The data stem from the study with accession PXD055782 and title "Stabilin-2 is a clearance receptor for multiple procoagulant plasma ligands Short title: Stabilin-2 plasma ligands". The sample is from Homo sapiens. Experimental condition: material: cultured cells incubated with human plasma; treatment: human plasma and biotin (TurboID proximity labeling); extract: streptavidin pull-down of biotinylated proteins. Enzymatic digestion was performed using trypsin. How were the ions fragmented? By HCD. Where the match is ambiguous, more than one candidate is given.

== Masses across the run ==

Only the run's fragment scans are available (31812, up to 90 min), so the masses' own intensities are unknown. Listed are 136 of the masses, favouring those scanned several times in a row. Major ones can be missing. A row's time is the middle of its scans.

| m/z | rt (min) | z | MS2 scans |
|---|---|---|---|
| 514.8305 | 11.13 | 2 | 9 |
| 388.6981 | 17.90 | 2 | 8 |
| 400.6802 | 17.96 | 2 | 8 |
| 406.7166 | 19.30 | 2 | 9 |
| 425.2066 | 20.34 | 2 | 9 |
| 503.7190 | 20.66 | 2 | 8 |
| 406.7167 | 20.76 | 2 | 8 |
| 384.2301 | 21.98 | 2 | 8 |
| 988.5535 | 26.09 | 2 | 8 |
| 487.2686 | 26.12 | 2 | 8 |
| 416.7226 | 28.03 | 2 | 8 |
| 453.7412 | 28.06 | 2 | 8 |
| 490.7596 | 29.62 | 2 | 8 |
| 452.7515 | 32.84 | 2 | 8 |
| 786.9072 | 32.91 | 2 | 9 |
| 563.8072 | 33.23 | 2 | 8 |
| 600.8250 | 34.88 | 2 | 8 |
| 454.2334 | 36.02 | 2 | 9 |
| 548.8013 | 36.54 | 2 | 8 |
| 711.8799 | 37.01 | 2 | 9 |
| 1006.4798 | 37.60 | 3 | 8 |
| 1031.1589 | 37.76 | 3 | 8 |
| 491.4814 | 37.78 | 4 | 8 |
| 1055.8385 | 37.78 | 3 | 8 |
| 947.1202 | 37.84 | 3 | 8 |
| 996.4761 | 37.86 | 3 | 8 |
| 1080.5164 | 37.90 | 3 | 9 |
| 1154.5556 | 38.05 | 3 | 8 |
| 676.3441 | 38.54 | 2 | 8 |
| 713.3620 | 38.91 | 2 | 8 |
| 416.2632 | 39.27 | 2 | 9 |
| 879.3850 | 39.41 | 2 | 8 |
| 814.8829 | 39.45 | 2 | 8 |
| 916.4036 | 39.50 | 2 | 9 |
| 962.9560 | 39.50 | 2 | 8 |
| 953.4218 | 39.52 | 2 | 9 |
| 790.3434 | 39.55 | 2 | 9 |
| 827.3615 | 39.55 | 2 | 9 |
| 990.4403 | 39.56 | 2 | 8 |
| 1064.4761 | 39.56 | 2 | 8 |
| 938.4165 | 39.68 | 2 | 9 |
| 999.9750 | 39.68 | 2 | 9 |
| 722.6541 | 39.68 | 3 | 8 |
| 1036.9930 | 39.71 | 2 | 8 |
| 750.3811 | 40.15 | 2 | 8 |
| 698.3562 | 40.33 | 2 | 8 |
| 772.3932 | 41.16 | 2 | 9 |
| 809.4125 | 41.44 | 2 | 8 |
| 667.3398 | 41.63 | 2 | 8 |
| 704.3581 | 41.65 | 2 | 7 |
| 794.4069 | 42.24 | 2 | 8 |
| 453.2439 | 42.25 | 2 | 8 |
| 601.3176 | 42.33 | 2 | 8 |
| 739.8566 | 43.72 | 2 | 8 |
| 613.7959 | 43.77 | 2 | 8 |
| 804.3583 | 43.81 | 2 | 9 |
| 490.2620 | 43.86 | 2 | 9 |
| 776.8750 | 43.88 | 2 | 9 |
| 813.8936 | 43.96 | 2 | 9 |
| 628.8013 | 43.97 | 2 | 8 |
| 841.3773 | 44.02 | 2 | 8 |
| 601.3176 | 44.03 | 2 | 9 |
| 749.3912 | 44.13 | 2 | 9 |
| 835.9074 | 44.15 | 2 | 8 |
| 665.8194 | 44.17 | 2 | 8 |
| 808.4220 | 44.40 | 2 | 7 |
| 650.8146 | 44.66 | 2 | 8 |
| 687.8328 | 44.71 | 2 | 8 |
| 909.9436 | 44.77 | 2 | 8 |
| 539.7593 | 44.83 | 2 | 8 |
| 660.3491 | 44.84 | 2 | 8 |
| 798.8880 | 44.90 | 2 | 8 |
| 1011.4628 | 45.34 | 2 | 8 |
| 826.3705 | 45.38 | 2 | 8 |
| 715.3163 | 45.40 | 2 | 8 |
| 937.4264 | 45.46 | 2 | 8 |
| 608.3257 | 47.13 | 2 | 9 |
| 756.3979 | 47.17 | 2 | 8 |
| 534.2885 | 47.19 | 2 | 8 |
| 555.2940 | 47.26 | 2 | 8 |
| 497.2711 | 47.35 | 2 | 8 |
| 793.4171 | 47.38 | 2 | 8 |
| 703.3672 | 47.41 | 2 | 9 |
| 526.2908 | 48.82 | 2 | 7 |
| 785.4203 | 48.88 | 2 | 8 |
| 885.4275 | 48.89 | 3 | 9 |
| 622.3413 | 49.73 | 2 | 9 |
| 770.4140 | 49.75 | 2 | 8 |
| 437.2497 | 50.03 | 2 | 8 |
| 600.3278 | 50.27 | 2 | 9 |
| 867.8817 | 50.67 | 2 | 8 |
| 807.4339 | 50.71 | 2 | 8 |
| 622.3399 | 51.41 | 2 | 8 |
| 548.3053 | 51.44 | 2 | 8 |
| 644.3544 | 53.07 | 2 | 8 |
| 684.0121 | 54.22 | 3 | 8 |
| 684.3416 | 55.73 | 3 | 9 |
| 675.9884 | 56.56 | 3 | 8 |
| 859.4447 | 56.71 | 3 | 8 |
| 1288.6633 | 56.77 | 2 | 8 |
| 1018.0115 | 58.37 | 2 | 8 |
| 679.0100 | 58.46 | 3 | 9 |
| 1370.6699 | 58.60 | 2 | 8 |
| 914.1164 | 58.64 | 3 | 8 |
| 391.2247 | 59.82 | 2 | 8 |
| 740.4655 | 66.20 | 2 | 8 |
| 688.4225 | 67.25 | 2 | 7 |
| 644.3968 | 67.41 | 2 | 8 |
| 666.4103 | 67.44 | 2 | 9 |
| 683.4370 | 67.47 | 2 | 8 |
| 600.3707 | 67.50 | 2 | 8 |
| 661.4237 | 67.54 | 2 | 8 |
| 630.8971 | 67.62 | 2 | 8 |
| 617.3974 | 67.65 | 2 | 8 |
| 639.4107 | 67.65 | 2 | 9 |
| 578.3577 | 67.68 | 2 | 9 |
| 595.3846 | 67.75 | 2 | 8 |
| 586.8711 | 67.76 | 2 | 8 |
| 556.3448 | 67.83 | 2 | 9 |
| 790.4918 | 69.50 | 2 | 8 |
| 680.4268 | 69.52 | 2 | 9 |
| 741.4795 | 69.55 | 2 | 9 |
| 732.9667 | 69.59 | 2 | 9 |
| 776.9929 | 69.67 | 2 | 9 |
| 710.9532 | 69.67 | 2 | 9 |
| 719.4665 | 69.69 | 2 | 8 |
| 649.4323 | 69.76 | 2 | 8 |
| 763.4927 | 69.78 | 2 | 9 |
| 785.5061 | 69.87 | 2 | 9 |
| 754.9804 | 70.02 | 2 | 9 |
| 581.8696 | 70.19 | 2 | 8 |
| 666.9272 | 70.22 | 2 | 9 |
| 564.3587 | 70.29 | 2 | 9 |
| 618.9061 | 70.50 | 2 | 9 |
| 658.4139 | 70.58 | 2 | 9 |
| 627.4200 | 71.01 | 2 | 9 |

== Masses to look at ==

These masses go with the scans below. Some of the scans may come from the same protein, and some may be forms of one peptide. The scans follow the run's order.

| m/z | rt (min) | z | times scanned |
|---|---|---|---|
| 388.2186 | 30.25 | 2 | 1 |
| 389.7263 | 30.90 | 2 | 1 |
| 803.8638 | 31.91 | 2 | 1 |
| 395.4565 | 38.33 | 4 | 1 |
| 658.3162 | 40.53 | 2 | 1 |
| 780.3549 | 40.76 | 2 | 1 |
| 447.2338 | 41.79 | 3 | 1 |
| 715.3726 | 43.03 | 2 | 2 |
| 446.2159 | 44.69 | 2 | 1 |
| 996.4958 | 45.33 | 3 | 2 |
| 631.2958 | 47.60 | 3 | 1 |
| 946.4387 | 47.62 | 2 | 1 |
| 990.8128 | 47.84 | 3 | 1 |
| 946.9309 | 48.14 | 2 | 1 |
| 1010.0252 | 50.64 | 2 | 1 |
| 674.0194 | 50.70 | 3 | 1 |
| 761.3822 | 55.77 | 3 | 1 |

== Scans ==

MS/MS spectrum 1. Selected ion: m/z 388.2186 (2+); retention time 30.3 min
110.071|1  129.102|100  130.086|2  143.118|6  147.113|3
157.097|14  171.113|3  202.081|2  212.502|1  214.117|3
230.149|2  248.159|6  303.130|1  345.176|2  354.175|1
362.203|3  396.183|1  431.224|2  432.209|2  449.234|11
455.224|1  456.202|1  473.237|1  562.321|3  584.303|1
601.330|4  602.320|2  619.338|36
Proposed sequence: GVGLSNTK
Estimated confidence: 99%
Labelled peaks: 129.102 -> a2 | 619.338 -> y6 | 157.097 -> b2 | 449.234 -> y4 | 143.118 -> int(GL-CO) | 248.159 -> y2 | 601.330 -> y6-H2O | 562.321 -> y5 | 214.117 -> b3 | 171.113 -> int(GL) | 147.113 -> y1 | 362.203 -> y3 | 432.209 -> y4-NH3 | 230.149 -> y2-H2O | 130.086 -> y1-NH3 | 202.081 -> int(SN) | 602.320 -> y6-NH3 | 345.176 -> y3-NH3 | 431.224 -> y4-H2O | 303.130 -> int(SNT)

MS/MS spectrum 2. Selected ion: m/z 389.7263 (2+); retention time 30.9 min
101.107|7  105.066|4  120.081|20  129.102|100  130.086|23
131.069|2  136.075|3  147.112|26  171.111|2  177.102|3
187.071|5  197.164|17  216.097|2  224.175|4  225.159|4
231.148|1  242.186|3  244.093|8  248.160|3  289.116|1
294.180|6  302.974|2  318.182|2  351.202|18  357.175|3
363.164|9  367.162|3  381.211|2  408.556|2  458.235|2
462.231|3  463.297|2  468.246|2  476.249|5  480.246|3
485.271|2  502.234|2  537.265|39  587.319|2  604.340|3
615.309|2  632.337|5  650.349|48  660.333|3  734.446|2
Proposed sequence: KLGEGFK
Estimated confidence: 99%
Labelled peaks: 129.102 -> y1-H2O | 650.349 -> y6 | 537.265 -> y5 | 147.112 -> y1 | 130.086 -> y1-NH3 | 120.081 -> immonium F | 351.202 -> y3 | 244.093 -> int(GEG) | 101.107 -> a1 | 294.180 -> y2 | 632.337 -> b6 | 187.071 -> int(GE) | 224.175 -> b2-H2O | 225.159 -> b2-NH3 | 462.231 -> y4-H2O | 357.175 -> int(LGEG) | 480.246 -> y4 | 604.340 -> a6 | 242.186 -> b2 | 171.111 -> int(LG) | 381.211 -> parent-NH3++ | 615.309 -> b6-NH3 | 485.271 -> b5 | 468.246 -> b5-NH3

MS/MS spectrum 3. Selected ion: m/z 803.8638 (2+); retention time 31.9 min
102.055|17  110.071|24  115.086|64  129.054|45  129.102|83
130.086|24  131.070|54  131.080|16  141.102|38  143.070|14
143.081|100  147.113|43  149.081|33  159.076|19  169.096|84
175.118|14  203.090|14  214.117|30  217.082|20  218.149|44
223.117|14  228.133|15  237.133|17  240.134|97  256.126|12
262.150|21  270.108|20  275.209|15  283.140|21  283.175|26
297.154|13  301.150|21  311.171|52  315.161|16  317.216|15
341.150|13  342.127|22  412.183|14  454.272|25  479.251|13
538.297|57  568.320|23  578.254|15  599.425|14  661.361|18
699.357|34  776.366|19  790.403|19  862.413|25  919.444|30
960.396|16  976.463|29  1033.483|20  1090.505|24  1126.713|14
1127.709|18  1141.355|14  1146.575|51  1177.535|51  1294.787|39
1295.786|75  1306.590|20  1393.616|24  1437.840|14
Proposed sequence: AAASESNNYMNHVAK
Estimated confidence: 99%
Labelled peaks: 143.081 -> b2 | 129.102 -> y1-H2O | 115.086 -> a2 | 1177.535 -> y10 | 218.149 -> y2 | 147.113 -> y1 | 699.357 -> y6 | 214.117 -> b3 | 976.463 -> y8 | 454.272 -> y4 | 862.413 -> y7 | 110.071 -> immonium H | 1090.505 -> y9 | 1393.616 -> y12 | 130.086 -> y1-NH3 | 568.320 -> y5 | 301.150 -> b4 | 283.140 -> b4-H2O | 1306.590 -> y11 | 102.055 -> immonium E | 317.216 -> y3 | 412.183 -> b5-H2O

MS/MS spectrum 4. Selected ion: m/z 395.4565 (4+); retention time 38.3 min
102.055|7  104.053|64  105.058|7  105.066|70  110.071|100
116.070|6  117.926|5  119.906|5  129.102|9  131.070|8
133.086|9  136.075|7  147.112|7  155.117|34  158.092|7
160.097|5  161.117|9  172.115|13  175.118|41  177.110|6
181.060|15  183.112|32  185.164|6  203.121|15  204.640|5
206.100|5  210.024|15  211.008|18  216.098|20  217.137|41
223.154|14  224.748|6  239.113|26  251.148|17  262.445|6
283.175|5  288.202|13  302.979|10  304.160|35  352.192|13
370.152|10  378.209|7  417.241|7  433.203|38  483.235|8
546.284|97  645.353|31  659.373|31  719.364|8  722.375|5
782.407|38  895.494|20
Proposed sequence: SQVMTHLHVIEER
Estimated confidence: 99%
Labelled peaks: 110.071 -> immonium H | 546.284 -> y4 | 104.053 -> immonium M | 175.118 -> y1 | 782.407 -> y6 | 433.203 -> y3 | 304.160 -> y2 | 645.353 -> y5 | 239.113 -> int(TH) | 895.494 -> y7 | 216.098 -> b2 | 251.148 -> int(HL) | 223.154 -> int(HL-CO) | 370.152 -> int(MTH) | 483.235 -> int(MTHL) | 158.092 -> y1-NH3 | 105.058 -> immonium M 13C | 102.055 -> immonium E

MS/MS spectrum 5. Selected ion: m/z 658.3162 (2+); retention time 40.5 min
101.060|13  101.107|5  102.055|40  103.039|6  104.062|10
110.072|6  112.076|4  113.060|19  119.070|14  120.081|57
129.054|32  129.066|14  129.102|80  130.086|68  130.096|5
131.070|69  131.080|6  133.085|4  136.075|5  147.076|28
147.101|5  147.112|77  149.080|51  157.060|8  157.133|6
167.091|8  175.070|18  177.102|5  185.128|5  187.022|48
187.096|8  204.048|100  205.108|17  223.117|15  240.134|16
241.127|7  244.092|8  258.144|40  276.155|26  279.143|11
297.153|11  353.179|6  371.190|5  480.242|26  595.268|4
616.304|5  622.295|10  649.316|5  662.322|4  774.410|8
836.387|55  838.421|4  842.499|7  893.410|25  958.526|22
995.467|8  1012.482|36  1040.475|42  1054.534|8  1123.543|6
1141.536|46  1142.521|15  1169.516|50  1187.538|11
Proposed sequence: SSSGFRVDGFEK
Estimated confidence: 99%
Labelled peaks: 129.102 -> y1-H2O | 147.112 -> y1 | 130.086 -> y1-NH3 | 120.081 -> immonium F | 836.387 -> b8 | 1169.516 -> b11 | 1040.475 -> b10 | 258.144 -> y2-H2O | 102.055 -> immonium E | 1012.482 -> a10 | 147.076 -> a2 | 480.242 -> y4 | 276.155 -> y2 | 893.410 -> b9 | 175.070 -> b2 | 622.295 -> b6 | 244.092 -> b3-H2O | 1054.534 -> y9 | 157.060 -> b2-H2O | 1123.543 -> y10-H2O | 649.316 -> parent-H2O++ | 101.107 -> immonium K | 595.268 -> y5

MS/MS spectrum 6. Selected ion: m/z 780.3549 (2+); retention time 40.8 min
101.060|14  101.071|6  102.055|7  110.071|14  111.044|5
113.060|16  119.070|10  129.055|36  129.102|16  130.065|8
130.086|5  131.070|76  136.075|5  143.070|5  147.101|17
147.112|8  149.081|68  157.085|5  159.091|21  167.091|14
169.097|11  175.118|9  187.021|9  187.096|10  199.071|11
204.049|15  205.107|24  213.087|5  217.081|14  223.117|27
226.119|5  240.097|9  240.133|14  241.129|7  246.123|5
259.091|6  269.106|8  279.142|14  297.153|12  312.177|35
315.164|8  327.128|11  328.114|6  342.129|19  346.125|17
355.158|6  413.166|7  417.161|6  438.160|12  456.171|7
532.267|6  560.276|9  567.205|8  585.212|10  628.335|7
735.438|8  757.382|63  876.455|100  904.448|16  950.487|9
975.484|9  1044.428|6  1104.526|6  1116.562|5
Proposed sequence: [-17.0265]-QQSEEAFPQEQQK
Estimated confidence: 99%
Labelled peaks: 757.382 -> y6 | 129.102 -> y1-H2O | 904.448 -> y7 | 438.160 -> b4-H2O | 327.128 -> b3 | 585.212 -> b5 | 240.097 -> b2 | 975.484 -> y8 | 147.112 -> y1 | 567.205 -> b5-H2O | 456.171 -> b4 | 102.055 -> immonium E | 101.071 -> immonium Q | 532.267 -> y4 | 1104.526 -> y9 | 130.086 -> y1-NH3

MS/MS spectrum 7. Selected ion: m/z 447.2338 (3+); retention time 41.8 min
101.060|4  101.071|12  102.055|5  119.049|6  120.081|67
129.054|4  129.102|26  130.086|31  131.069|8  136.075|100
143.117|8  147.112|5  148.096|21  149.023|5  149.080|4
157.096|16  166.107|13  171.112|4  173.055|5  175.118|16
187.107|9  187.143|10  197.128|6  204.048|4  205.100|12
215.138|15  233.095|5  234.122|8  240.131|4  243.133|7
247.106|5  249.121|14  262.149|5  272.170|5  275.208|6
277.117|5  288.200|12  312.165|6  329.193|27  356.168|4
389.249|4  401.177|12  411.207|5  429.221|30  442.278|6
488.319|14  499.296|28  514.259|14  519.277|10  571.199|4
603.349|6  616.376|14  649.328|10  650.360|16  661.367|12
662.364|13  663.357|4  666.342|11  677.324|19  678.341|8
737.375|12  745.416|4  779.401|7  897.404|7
Proposed sequence: ERDIYYGIGPR isolated at M+1
Estimated confidence: 99%
Labelled peaks: 136.075 -> immonium Y | 499.296 -> y5 | 329.193 -> y3 | 677.324 -> b5 | 175.118 -> y1 | 514.259 -> b4 | 249.121 -> b4-NH3++ | 662.364 -> y6 | 401.177 -> b3 | 649.328 -> a5 | 897.404 -> b7 | 312.165 -> y3-NH3 | 442.278 -> y4 | 102.055 -> a1 | 272.170 -> y2

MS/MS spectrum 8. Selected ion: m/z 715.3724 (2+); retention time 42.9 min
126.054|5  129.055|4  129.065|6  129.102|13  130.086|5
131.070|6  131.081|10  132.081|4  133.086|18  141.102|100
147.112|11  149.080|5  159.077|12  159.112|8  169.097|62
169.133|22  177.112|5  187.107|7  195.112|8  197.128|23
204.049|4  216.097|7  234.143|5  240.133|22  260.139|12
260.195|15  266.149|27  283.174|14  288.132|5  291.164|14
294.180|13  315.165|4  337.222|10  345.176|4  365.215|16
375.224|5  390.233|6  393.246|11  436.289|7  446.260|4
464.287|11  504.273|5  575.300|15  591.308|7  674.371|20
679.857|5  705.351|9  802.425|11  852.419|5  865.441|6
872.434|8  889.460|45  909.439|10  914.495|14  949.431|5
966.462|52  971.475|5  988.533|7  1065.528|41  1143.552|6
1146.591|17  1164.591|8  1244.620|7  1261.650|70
Proposed sequence: APPVVGGFNSNVGSK
Estimated confidence: 99%
Labelled peaks: 141.102 -> a2 | 1261.650 -> y13 | 169.097 -> b2 | 966.462 -> y10 | 1065.528 -> y11 | 266.149 -> b3 | 197.128 -> int(PV) | 169.133 -> int(PV-CO) | 1146.591 -> y12-H2O | 365.215 -> b4 | 291.164 -> y3 | 294.180 -> int(PPV) | 129.102 -> y1-H2O | 147.112 -> y1 | 464.287 -> b5 | 393.246 -> int(PPVV) | 337.222 -> a4 | 909.439 -> y9 | 705.351 -> y7 | 1164.591 -> y12 | 195.112 -> int(PP) | 436.289 -> a5 | 591.308 -> y6 | 1244.620 -> y13-NH3 | 390.233 -> y4 | 504.273 -> y5 | 852.419 -> y8 | 130.086 -> y1-NH3 | 679.857 -> y14++ | 234.143 -> y2 | 949.431 -> y10-NH3

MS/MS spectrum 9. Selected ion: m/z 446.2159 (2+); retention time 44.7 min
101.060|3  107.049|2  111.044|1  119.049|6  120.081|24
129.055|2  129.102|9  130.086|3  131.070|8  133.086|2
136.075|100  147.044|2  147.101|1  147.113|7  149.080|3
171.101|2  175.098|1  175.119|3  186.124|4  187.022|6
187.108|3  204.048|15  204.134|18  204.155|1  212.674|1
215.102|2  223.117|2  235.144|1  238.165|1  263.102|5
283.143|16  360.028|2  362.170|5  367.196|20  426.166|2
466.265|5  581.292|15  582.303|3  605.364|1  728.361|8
Proposed sequence: YFDVYGK
Estimated confidence: 99%
Labelled peaks: 136.075 -> immonium Y | 120.081 -> immonium F | 367.196 -> y3 | 204.134 -> y2 | 283.143 -> a2 | 581.292 -> y5 | 129.102 -> y1-H2O | 728.361 -> y6 | 147.113 -> y1 | 466.265 -> y4 | 362.170 -> int(FDV) | 263.102 -> int(FD) | 186.124 -> y2-H2O | 130.086 -> y1-NH3 | 187.108 -> y2-NH3 | 426.166 -> b3 | 215.102 -> int(DV)

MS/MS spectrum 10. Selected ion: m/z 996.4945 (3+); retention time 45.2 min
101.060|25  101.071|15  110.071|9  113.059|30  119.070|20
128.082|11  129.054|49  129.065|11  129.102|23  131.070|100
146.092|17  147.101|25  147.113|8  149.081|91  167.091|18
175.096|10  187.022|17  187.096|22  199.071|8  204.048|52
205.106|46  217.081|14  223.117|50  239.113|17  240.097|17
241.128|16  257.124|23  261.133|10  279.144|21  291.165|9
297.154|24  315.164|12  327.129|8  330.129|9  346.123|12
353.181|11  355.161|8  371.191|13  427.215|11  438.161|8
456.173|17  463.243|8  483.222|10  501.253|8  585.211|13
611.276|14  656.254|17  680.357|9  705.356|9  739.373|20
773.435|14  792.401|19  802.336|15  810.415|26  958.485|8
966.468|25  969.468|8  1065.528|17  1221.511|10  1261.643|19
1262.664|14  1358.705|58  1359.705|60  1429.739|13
Compared with scan 8, the neutral mass is about 1557.73 Da heavier. The peaks in common include scan 8's y1, y3, y7, y10, y11 and y13.
Proposed sequence: QQSEEAFPQEQQKAPPVVGGFNSNVGSK
Estimated confidence: 90%
Labelled peaks: 1359.705 -> y14 13C | 1358.705 -> y14 | 966.468 -> y10 | 129.102 -> y1-H2O | 257.124 -> b2 | 739.373 -> int(PQEQQK) | 1261.643 -> y13 | 456.173 -> b4-NH3 | 656.254 -> b6-NH3 | 240.097 -> b2-NH3 | 1065.528 -> y11 | 239.113 -> b2-H2O | 802.336 -> b7-H2O | 101.071 -> a1 | 611.276 -> int(PQEQQ) | 585.211 -> b5-NH3 | 1429.739 -> y15 | 346.123 -> int(SEE) | 353.181 -> y7++ | 483.222 -> int(PQEQ) | 330.129 -> int(EEA) | 291.165 -> y3 | 705.356 -> y7 | 147.113 -> y1 | 355.161 -> int(PQE) | 327.129 -> b3-NH3

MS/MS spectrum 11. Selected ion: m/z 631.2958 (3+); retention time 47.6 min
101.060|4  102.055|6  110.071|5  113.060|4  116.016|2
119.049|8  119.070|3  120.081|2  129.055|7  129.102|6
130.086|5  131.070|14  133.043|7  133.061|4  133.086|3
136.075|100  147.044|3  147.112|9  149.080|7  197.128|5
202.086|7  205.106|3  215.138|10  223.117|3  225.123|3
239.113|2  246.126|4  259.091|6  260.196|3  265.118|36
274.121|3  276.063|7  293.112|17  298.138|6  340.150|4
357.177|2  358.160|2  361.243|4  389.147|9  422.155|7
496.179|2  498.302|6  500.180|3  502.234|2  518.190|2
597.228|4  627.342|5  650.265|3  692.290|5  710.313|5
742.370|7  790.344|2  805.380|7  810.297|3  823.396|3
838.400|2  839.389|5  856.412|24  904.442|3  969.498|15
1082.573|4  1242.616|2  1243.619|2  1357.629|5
Proposed sequence: YEEIDC[+57.0215]LINDEHTIK
Estimated confidence: 99%
Labelled peaks: 136.075 -> immonium Y | 265.118 -> a2 | 856.412 -> y7 | 293.112 -> b2 | 969.498 -> y8 | 215.138 -> int(TI) | 147.112 -> y1 | 389.147 -> int(IDC[+57.0215]) | 422.155 -> b3 | 133.043 -> immonium C(cam) | 276.063 -> int(DC[+57.0215]) | 742.370 -> y6 | 102.055 -> immonium E | 498.302 -> y4 | 259.091 -> int(EE) | 129.102 -> y1-H2O | 130.086 -> y1-NH3 | 110.071 -> immonium H | 197.128 -> int(TI-H2O) | 627.342 -> y5 | 1357.629 -> y11 | 839.389 -> y7-NH3 | 1082.573 -> y9 | 340.150 -> int(EID-H2O) | 361.243 -> y3 | 246.126 -> int(C[+57.0215]L-CO) | 650.265 -> b5 | 810.297 -> b6 | 274.121 -> int(C[+57.0215]L) | 260.196 -> y2 | 518.190 -> int(EIDC[+57.0215]) | 838.400 -> y7-H2O | 496.179 -> int(NDEH) | 358.160 -> int(EID) | 1243.619 -> y10 13C | 239.113 -> int(HT) | 502.234 -> int(IDC[+57.0215]L) | 1242.616 -> y10

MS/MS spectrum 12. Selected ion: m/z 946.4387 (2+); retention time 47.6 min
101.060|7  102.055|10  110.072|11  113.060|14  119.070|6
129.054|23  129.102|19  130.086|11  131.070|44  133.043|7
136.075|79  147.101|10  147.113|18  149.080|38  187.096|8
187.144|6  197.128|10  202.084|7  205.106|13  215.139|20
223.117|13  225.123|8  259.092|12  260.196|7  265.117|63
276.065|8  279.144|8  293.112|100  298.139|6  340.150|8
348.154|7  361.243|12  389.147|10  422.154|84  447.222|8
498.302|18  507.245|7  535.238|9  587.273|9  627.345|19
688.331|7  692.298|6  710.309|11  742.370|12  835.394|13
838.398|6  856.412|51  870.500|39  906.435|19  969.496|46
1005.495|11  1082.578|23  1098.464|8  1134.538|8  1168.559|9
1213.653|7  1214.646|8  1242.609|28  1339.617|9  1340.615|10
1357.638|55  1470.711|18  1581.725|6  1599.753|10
The same neutral mass as scan 11, at another charge and at about the same time. Recurring here: scan 11's y4, y5, y6, y7, y8, y9, y10 and y11.
Proposed sequence: YEEIDC[+57.0215]LINDEHTIK
Estimated confidence: 99%
Labelled peaks: 293.112 -> b2 | 422.154 -> b3 | 136.075 -> immonium Y | 265.117 -> a2 | 1357.638 -> y11 | 856.412 -> y7 | 969.496 -> y8 | 1242.609 -> y10 | 1082.578 -> y9 | 215.139 -> int(TI) | 129.102 -> y1-H2O | 627.345 -> y5 | 147.113 -> y1 | 498.302 -> y4 | 1470.711 -> y12 | 361.243 -> y3 | 259.092 -> int(EE) | 742.370 -> y6 | 110.072 -> immonium H | 130.086 -> y1-NH3 | 197.128 -> int(TI-H2O) | 102.055 -> immonium E | 389.147 -> int(IDC[+57.0215]) | 1599.753 -> y13 | 1340.615 -> y11-NH3 | 535.238 -> b4 | 1339.617 -> y11-H2O | 276.065 -> int(DC[+57.0215]) | 507.245 -> a4 | 260.196 -> y2 | 133.043 -> immonium C(cam) | 838.398 -> y7-H2O | 187.144 -> int(TI-CO)

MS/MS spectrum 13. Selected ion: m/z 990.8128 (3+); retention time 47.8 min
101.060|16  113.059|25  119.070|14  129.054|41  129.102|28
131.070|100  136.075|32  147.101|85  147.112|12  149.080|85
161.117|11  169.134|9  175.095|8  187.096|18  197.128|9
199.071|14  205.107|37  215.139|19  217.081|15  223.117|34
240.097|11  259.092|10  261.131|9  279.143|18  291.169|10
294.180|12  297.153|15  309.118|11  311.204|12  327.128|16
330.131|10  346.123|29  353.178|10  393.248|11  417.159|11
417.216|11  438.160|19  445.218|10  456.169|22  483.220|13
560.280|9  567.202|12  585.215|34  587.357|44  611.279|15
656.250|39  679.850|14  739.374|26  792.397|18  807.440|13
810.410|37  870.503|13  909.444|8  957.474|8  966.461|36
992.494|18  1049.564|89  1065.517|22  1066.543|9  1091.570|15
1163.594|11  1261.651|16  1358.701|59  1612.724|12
Against scan 10, this peptide measures about 17.05 Da lighter. The peaks in common include that scan's y1, y3, y7++, y10, y11, y13 and y14.
Proposed sequence: [-17.0265]-QQSEEAFPQEQQKAPPVVGGFNSNVGSK
Estimated confidence: 90%
Labelled peaks: 1358.701 -> y14 | 656.250 -> b6 | 966.461 -> y10 | 585.215 -> b5 | 346.123 -> int(SEE) | 129.102 -> y1-H2O | 739.374 -> int(PQEQQK) | 456.169 -> b4 | 1065.517 -> y11 | 438.160 -> b4-H2O | 327.128 -> b3 | 1261.651 -> y13 | 611.279 -> int(PQEQQ) | 679.850 -> y14++ | 483.220 -> int(PQEQ) | 147.112 -> y1 | 1612.724 -> b14 | 567.202 -> b5-H2O | 294.180 -> int(PPV) | 417.159 -> int(SEEA) | 309.118 -> b3-H2O | 240.097 -> b2 | 393.248 -> int(PPVV) | 330.131 -> int(EEA) | 291.169 -> y3 | 353.178 -> y7++ | 909.444 -> y9

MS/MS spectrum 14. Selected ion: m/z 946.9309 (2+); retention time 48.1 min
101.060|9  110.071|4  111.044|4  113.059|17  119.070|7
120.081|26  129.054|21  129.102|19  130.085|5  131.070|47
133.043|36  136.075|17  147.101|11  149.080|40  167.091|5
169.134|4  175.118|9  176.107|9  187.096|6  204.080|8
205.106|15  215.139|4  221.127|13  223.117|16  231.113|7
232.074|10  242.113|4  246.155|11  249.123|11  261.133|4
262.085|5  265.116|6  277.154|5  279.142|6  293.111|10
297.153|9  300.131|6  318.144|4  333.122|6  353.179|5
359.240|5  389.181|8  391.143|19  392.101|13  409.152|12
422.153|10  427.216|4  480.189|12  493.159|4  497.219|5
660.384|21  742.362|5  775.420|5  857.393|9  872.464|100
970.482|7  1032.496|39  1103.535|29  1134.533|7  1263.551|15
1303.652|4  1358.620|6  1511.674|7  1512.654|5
Compared with scan 11, this peptide measures about 0.98 Da heavier. The peaks in common include scan 11's b2, b3 and y6. Shifted by that mass: that scan's y7 to 857.393, y8 to 970.482, y11 to 1358.620.
Proposed sequence: YEEIDC[+57.0215]LIN[+0.9840]DEHTIK
Estimated confidence: 75%
Labelled peaks: 133.043 -> immonium C(cam) | 129.102 -> y1-H2O | 136.075 -> immonium Y | 293.111 -> b2 | 422.153 -> b3 | 857.393 -> y7 | 970.482 -> y8 | 265.116 -> a2 | 1358.620 -> y11 | 742.362 -> y6 | 130.085 -> y1-NH3 | 110.071 -> immonium H

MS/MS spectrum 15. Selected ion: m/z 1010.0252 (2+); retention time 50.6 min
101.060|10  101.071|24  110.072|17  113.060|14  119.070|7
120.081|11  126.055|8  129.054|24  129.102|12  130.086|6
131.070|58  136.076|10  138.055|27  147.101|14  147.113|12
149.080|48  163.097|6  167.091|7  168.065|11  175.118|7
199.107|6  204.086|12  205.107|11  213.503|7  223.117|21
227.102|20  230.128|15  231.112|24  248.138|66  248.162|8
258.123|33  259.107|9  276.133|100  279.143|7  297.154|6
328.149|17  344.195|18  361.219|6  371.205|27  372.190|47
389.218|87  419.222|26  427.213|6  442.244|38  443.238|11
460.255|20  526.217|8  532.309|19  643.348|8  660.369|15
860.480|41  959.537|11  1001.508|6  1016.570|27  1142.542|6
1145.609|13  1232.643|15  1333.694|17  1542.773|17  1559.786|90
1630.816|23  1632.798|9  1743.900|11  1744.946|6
Proposed sequence: QFIAPETSEGVSLQLGNTK
Estimated confidence: 99%
Labelled peaks: 276.133 -> b2 | 1559.786 -> y15 | 389.218 -> b3 | 248.138 -> a2 | 372.190 -> b3-NH3 | 860.480 -> y8 | 442.244 -> b4-H2O | 258.123 -> b2-H2O | 371.205 -> b3-H2O | 1016.570 -> y10 | 419.222 -> y4 | 101.071 -> a1 | 1630.816 -> y16 | 227.102 -> int(PE) | 460.255 -> b4 | 532.309 -> y5 | 344.195 -> y3-H2O | 328.149 -> int(PET) | 1542.773 -> y15-NH3 | 1333.694 -> y13 | 660.369 -> y6 | 1232.643 -> y12 | 1145.609 -> y11 | 129.102 -> y1-H2O | 147.113 -> y1 | 1743.900 -> y17 | 959.537 -> y9 | 120.081 -> immonium F | 259.107 -> b2-NH3 | 643.348 -> y6-NH3 | 248.162 -> y2 | 199.107 -> int(PE-CO) | 1142.542 -> b11-NH3 | 130.086 -> y1-NH3 | 1001.508 -> parent-NH3++ | 361.219 -> a3

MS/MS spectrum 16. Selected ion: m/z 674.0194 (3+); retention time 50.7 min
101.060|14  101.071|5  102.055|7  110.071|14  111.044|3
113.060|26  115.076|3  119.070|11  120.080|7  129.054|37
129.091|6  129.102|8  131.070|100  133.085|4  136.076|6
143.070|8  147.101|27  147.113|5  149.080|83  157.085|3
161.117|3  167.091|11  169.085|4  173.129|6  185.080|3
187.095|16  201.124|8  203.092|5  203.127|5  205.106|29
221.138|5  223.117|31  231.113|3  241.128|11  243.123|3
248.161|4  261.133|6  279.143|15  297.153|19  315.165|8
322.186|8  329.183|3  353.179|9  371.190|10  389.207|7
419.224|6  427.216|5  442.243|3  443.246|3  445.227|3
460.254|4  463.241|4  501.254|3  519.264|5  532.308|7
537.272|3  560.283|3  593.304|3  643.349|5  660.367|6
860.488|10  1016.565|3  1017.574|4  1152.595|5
Proposed sequence: QFIAPETSEGVSLQLGNTK isolated at M+1
Estimated confidence: 90%
Labelled peaks: 860.488 -> y8 | 129.102 -> y1-H2O | 120.080 -> immonium F | 102.055 -> immonium E | 532.308 -> y5 | 419.224 -> y4 | 660.367 -> y6 | 101.071 -> a1 | 643.349 -> y6-NH3 | 147.113 -> y1 | 460.254 -> b4 | 248.161 -> y2 | 1017.574 -> y10 13C | 1016.565 -> y10 | 442.243 -> b4-H2O

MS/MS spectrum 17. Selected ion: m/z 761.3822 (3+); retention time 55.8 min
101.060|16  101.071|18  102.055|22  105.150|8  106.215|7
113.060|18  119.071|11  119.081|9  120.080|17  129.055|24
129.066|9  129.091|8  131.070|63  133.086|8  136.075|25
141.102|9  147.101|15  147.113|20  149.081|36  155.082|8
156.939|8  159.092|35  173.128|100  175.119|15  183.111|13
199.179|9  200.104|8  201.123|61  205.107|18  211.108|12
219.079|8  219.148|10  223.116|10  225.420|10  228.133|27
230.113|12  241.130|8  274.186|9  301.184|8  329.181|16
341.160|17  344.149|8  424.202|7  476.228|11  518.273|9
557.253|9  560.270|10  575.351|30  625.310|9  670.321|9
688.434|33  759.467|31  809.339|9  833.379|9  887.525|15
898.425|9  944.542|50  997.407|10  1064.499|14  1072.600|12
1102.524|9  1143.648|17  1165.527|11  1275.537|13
Proposed sequence: SLEPGWYSAM[+15.9949]AQGQAISTLVR isolated at M+1
Estimated confidence: 98%
Labelled peaks: 173.128 -> a2 | 201.123 -> b2 | 944.542 -> y9 | 159.092 -> immonium W | 688.434 -> y6 | 759.467 -> y7 | 575.351 -> y5 | 136.075 -> immonium Y | 102.055 -> immonium E | 101.071 -> immonium Q | 341.160 -> int(PGW) | 1143.648 -> y11 | 175.119 -> y1 | 887.525 -> y8 | 183.111 -> b2-H2O | 1072.600 -> y10 | 274.186 -> y2 | 833.379 -> b7 | 670.321 -> b6 | 200.104 -> int(AQ) | 219.079 -> int(AM[+15.9949]) | 155.082 -> int(PG)

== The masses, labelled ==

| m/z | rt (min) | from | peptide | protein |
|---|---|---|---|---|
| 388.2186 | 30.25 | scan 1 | GVGLSNTK | GLCE |
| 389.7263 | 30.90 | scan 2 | KLGEGFK | GLCE |
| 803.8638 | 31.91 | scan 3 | AAASESNNYMNHVAK | GLCE |
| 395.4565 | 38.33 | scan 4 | SQVMTHLHVIEER | APLP2 |
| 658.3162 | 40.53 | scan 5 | SSSGFRVDGFEK | GLCE |
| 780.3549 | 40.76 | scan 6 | [-17.0265]-QQSEEAFPQEQQK | GLCE |
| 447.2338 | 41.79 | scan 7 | ERDIYYGIGPR isolated at M+1 | GLCE |
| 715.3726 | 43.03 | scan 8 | APPVVGGFNSNVGSK | GLCE |
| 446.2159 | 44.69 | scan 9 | YFDVYGK | GLCE |
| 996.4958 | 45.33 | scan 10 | QQSEEAFPQEQQKAPPVVGGFNSNVGSK | GLCE |
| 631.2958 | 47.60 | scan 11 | YEEIDC[+57.0215]LINDEHTIK | GLCE |
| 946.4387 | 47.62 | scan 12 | YEEIDC[+57.0215]LINDEHTIK | GLCE |
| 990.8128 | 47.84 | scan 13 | [-17.0265]-QQSEEAFPQEQQKAPPVVGGFNSNVGSK | GLCE |
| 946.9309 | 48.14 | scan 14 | YEEIDC[+57.0215]LIN[+0.9840]DEHTIK (uncertain) | GLCE, if the peptide is right |
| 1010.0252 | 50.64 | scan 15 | QFIAPETSEGVSLQLGNTK | GLCE |
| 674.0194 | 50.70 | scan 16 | QFIAPETSEGVSLQLGNTK isolated at M+1 | GLCE |
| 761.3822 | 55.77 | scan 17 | SLEPGWYSAM[+15.9949]AQGQAISTLVR isolated at M+1 | GLCE |

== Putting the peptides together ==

- Scans 1, 2, 3, 5, 6, 7, 8, 9, 10, 11, 12, 13, 15, 16 and 17: 12 peptides of D-glucuronyl C5-epimerase (GLCE, O94923). These scans cover residues 43-54, 56-98, 104-118, 136-142, 272-290, 334-344, 361-368 and 429-456 of its 617 residues. Scan 14 may belong here too.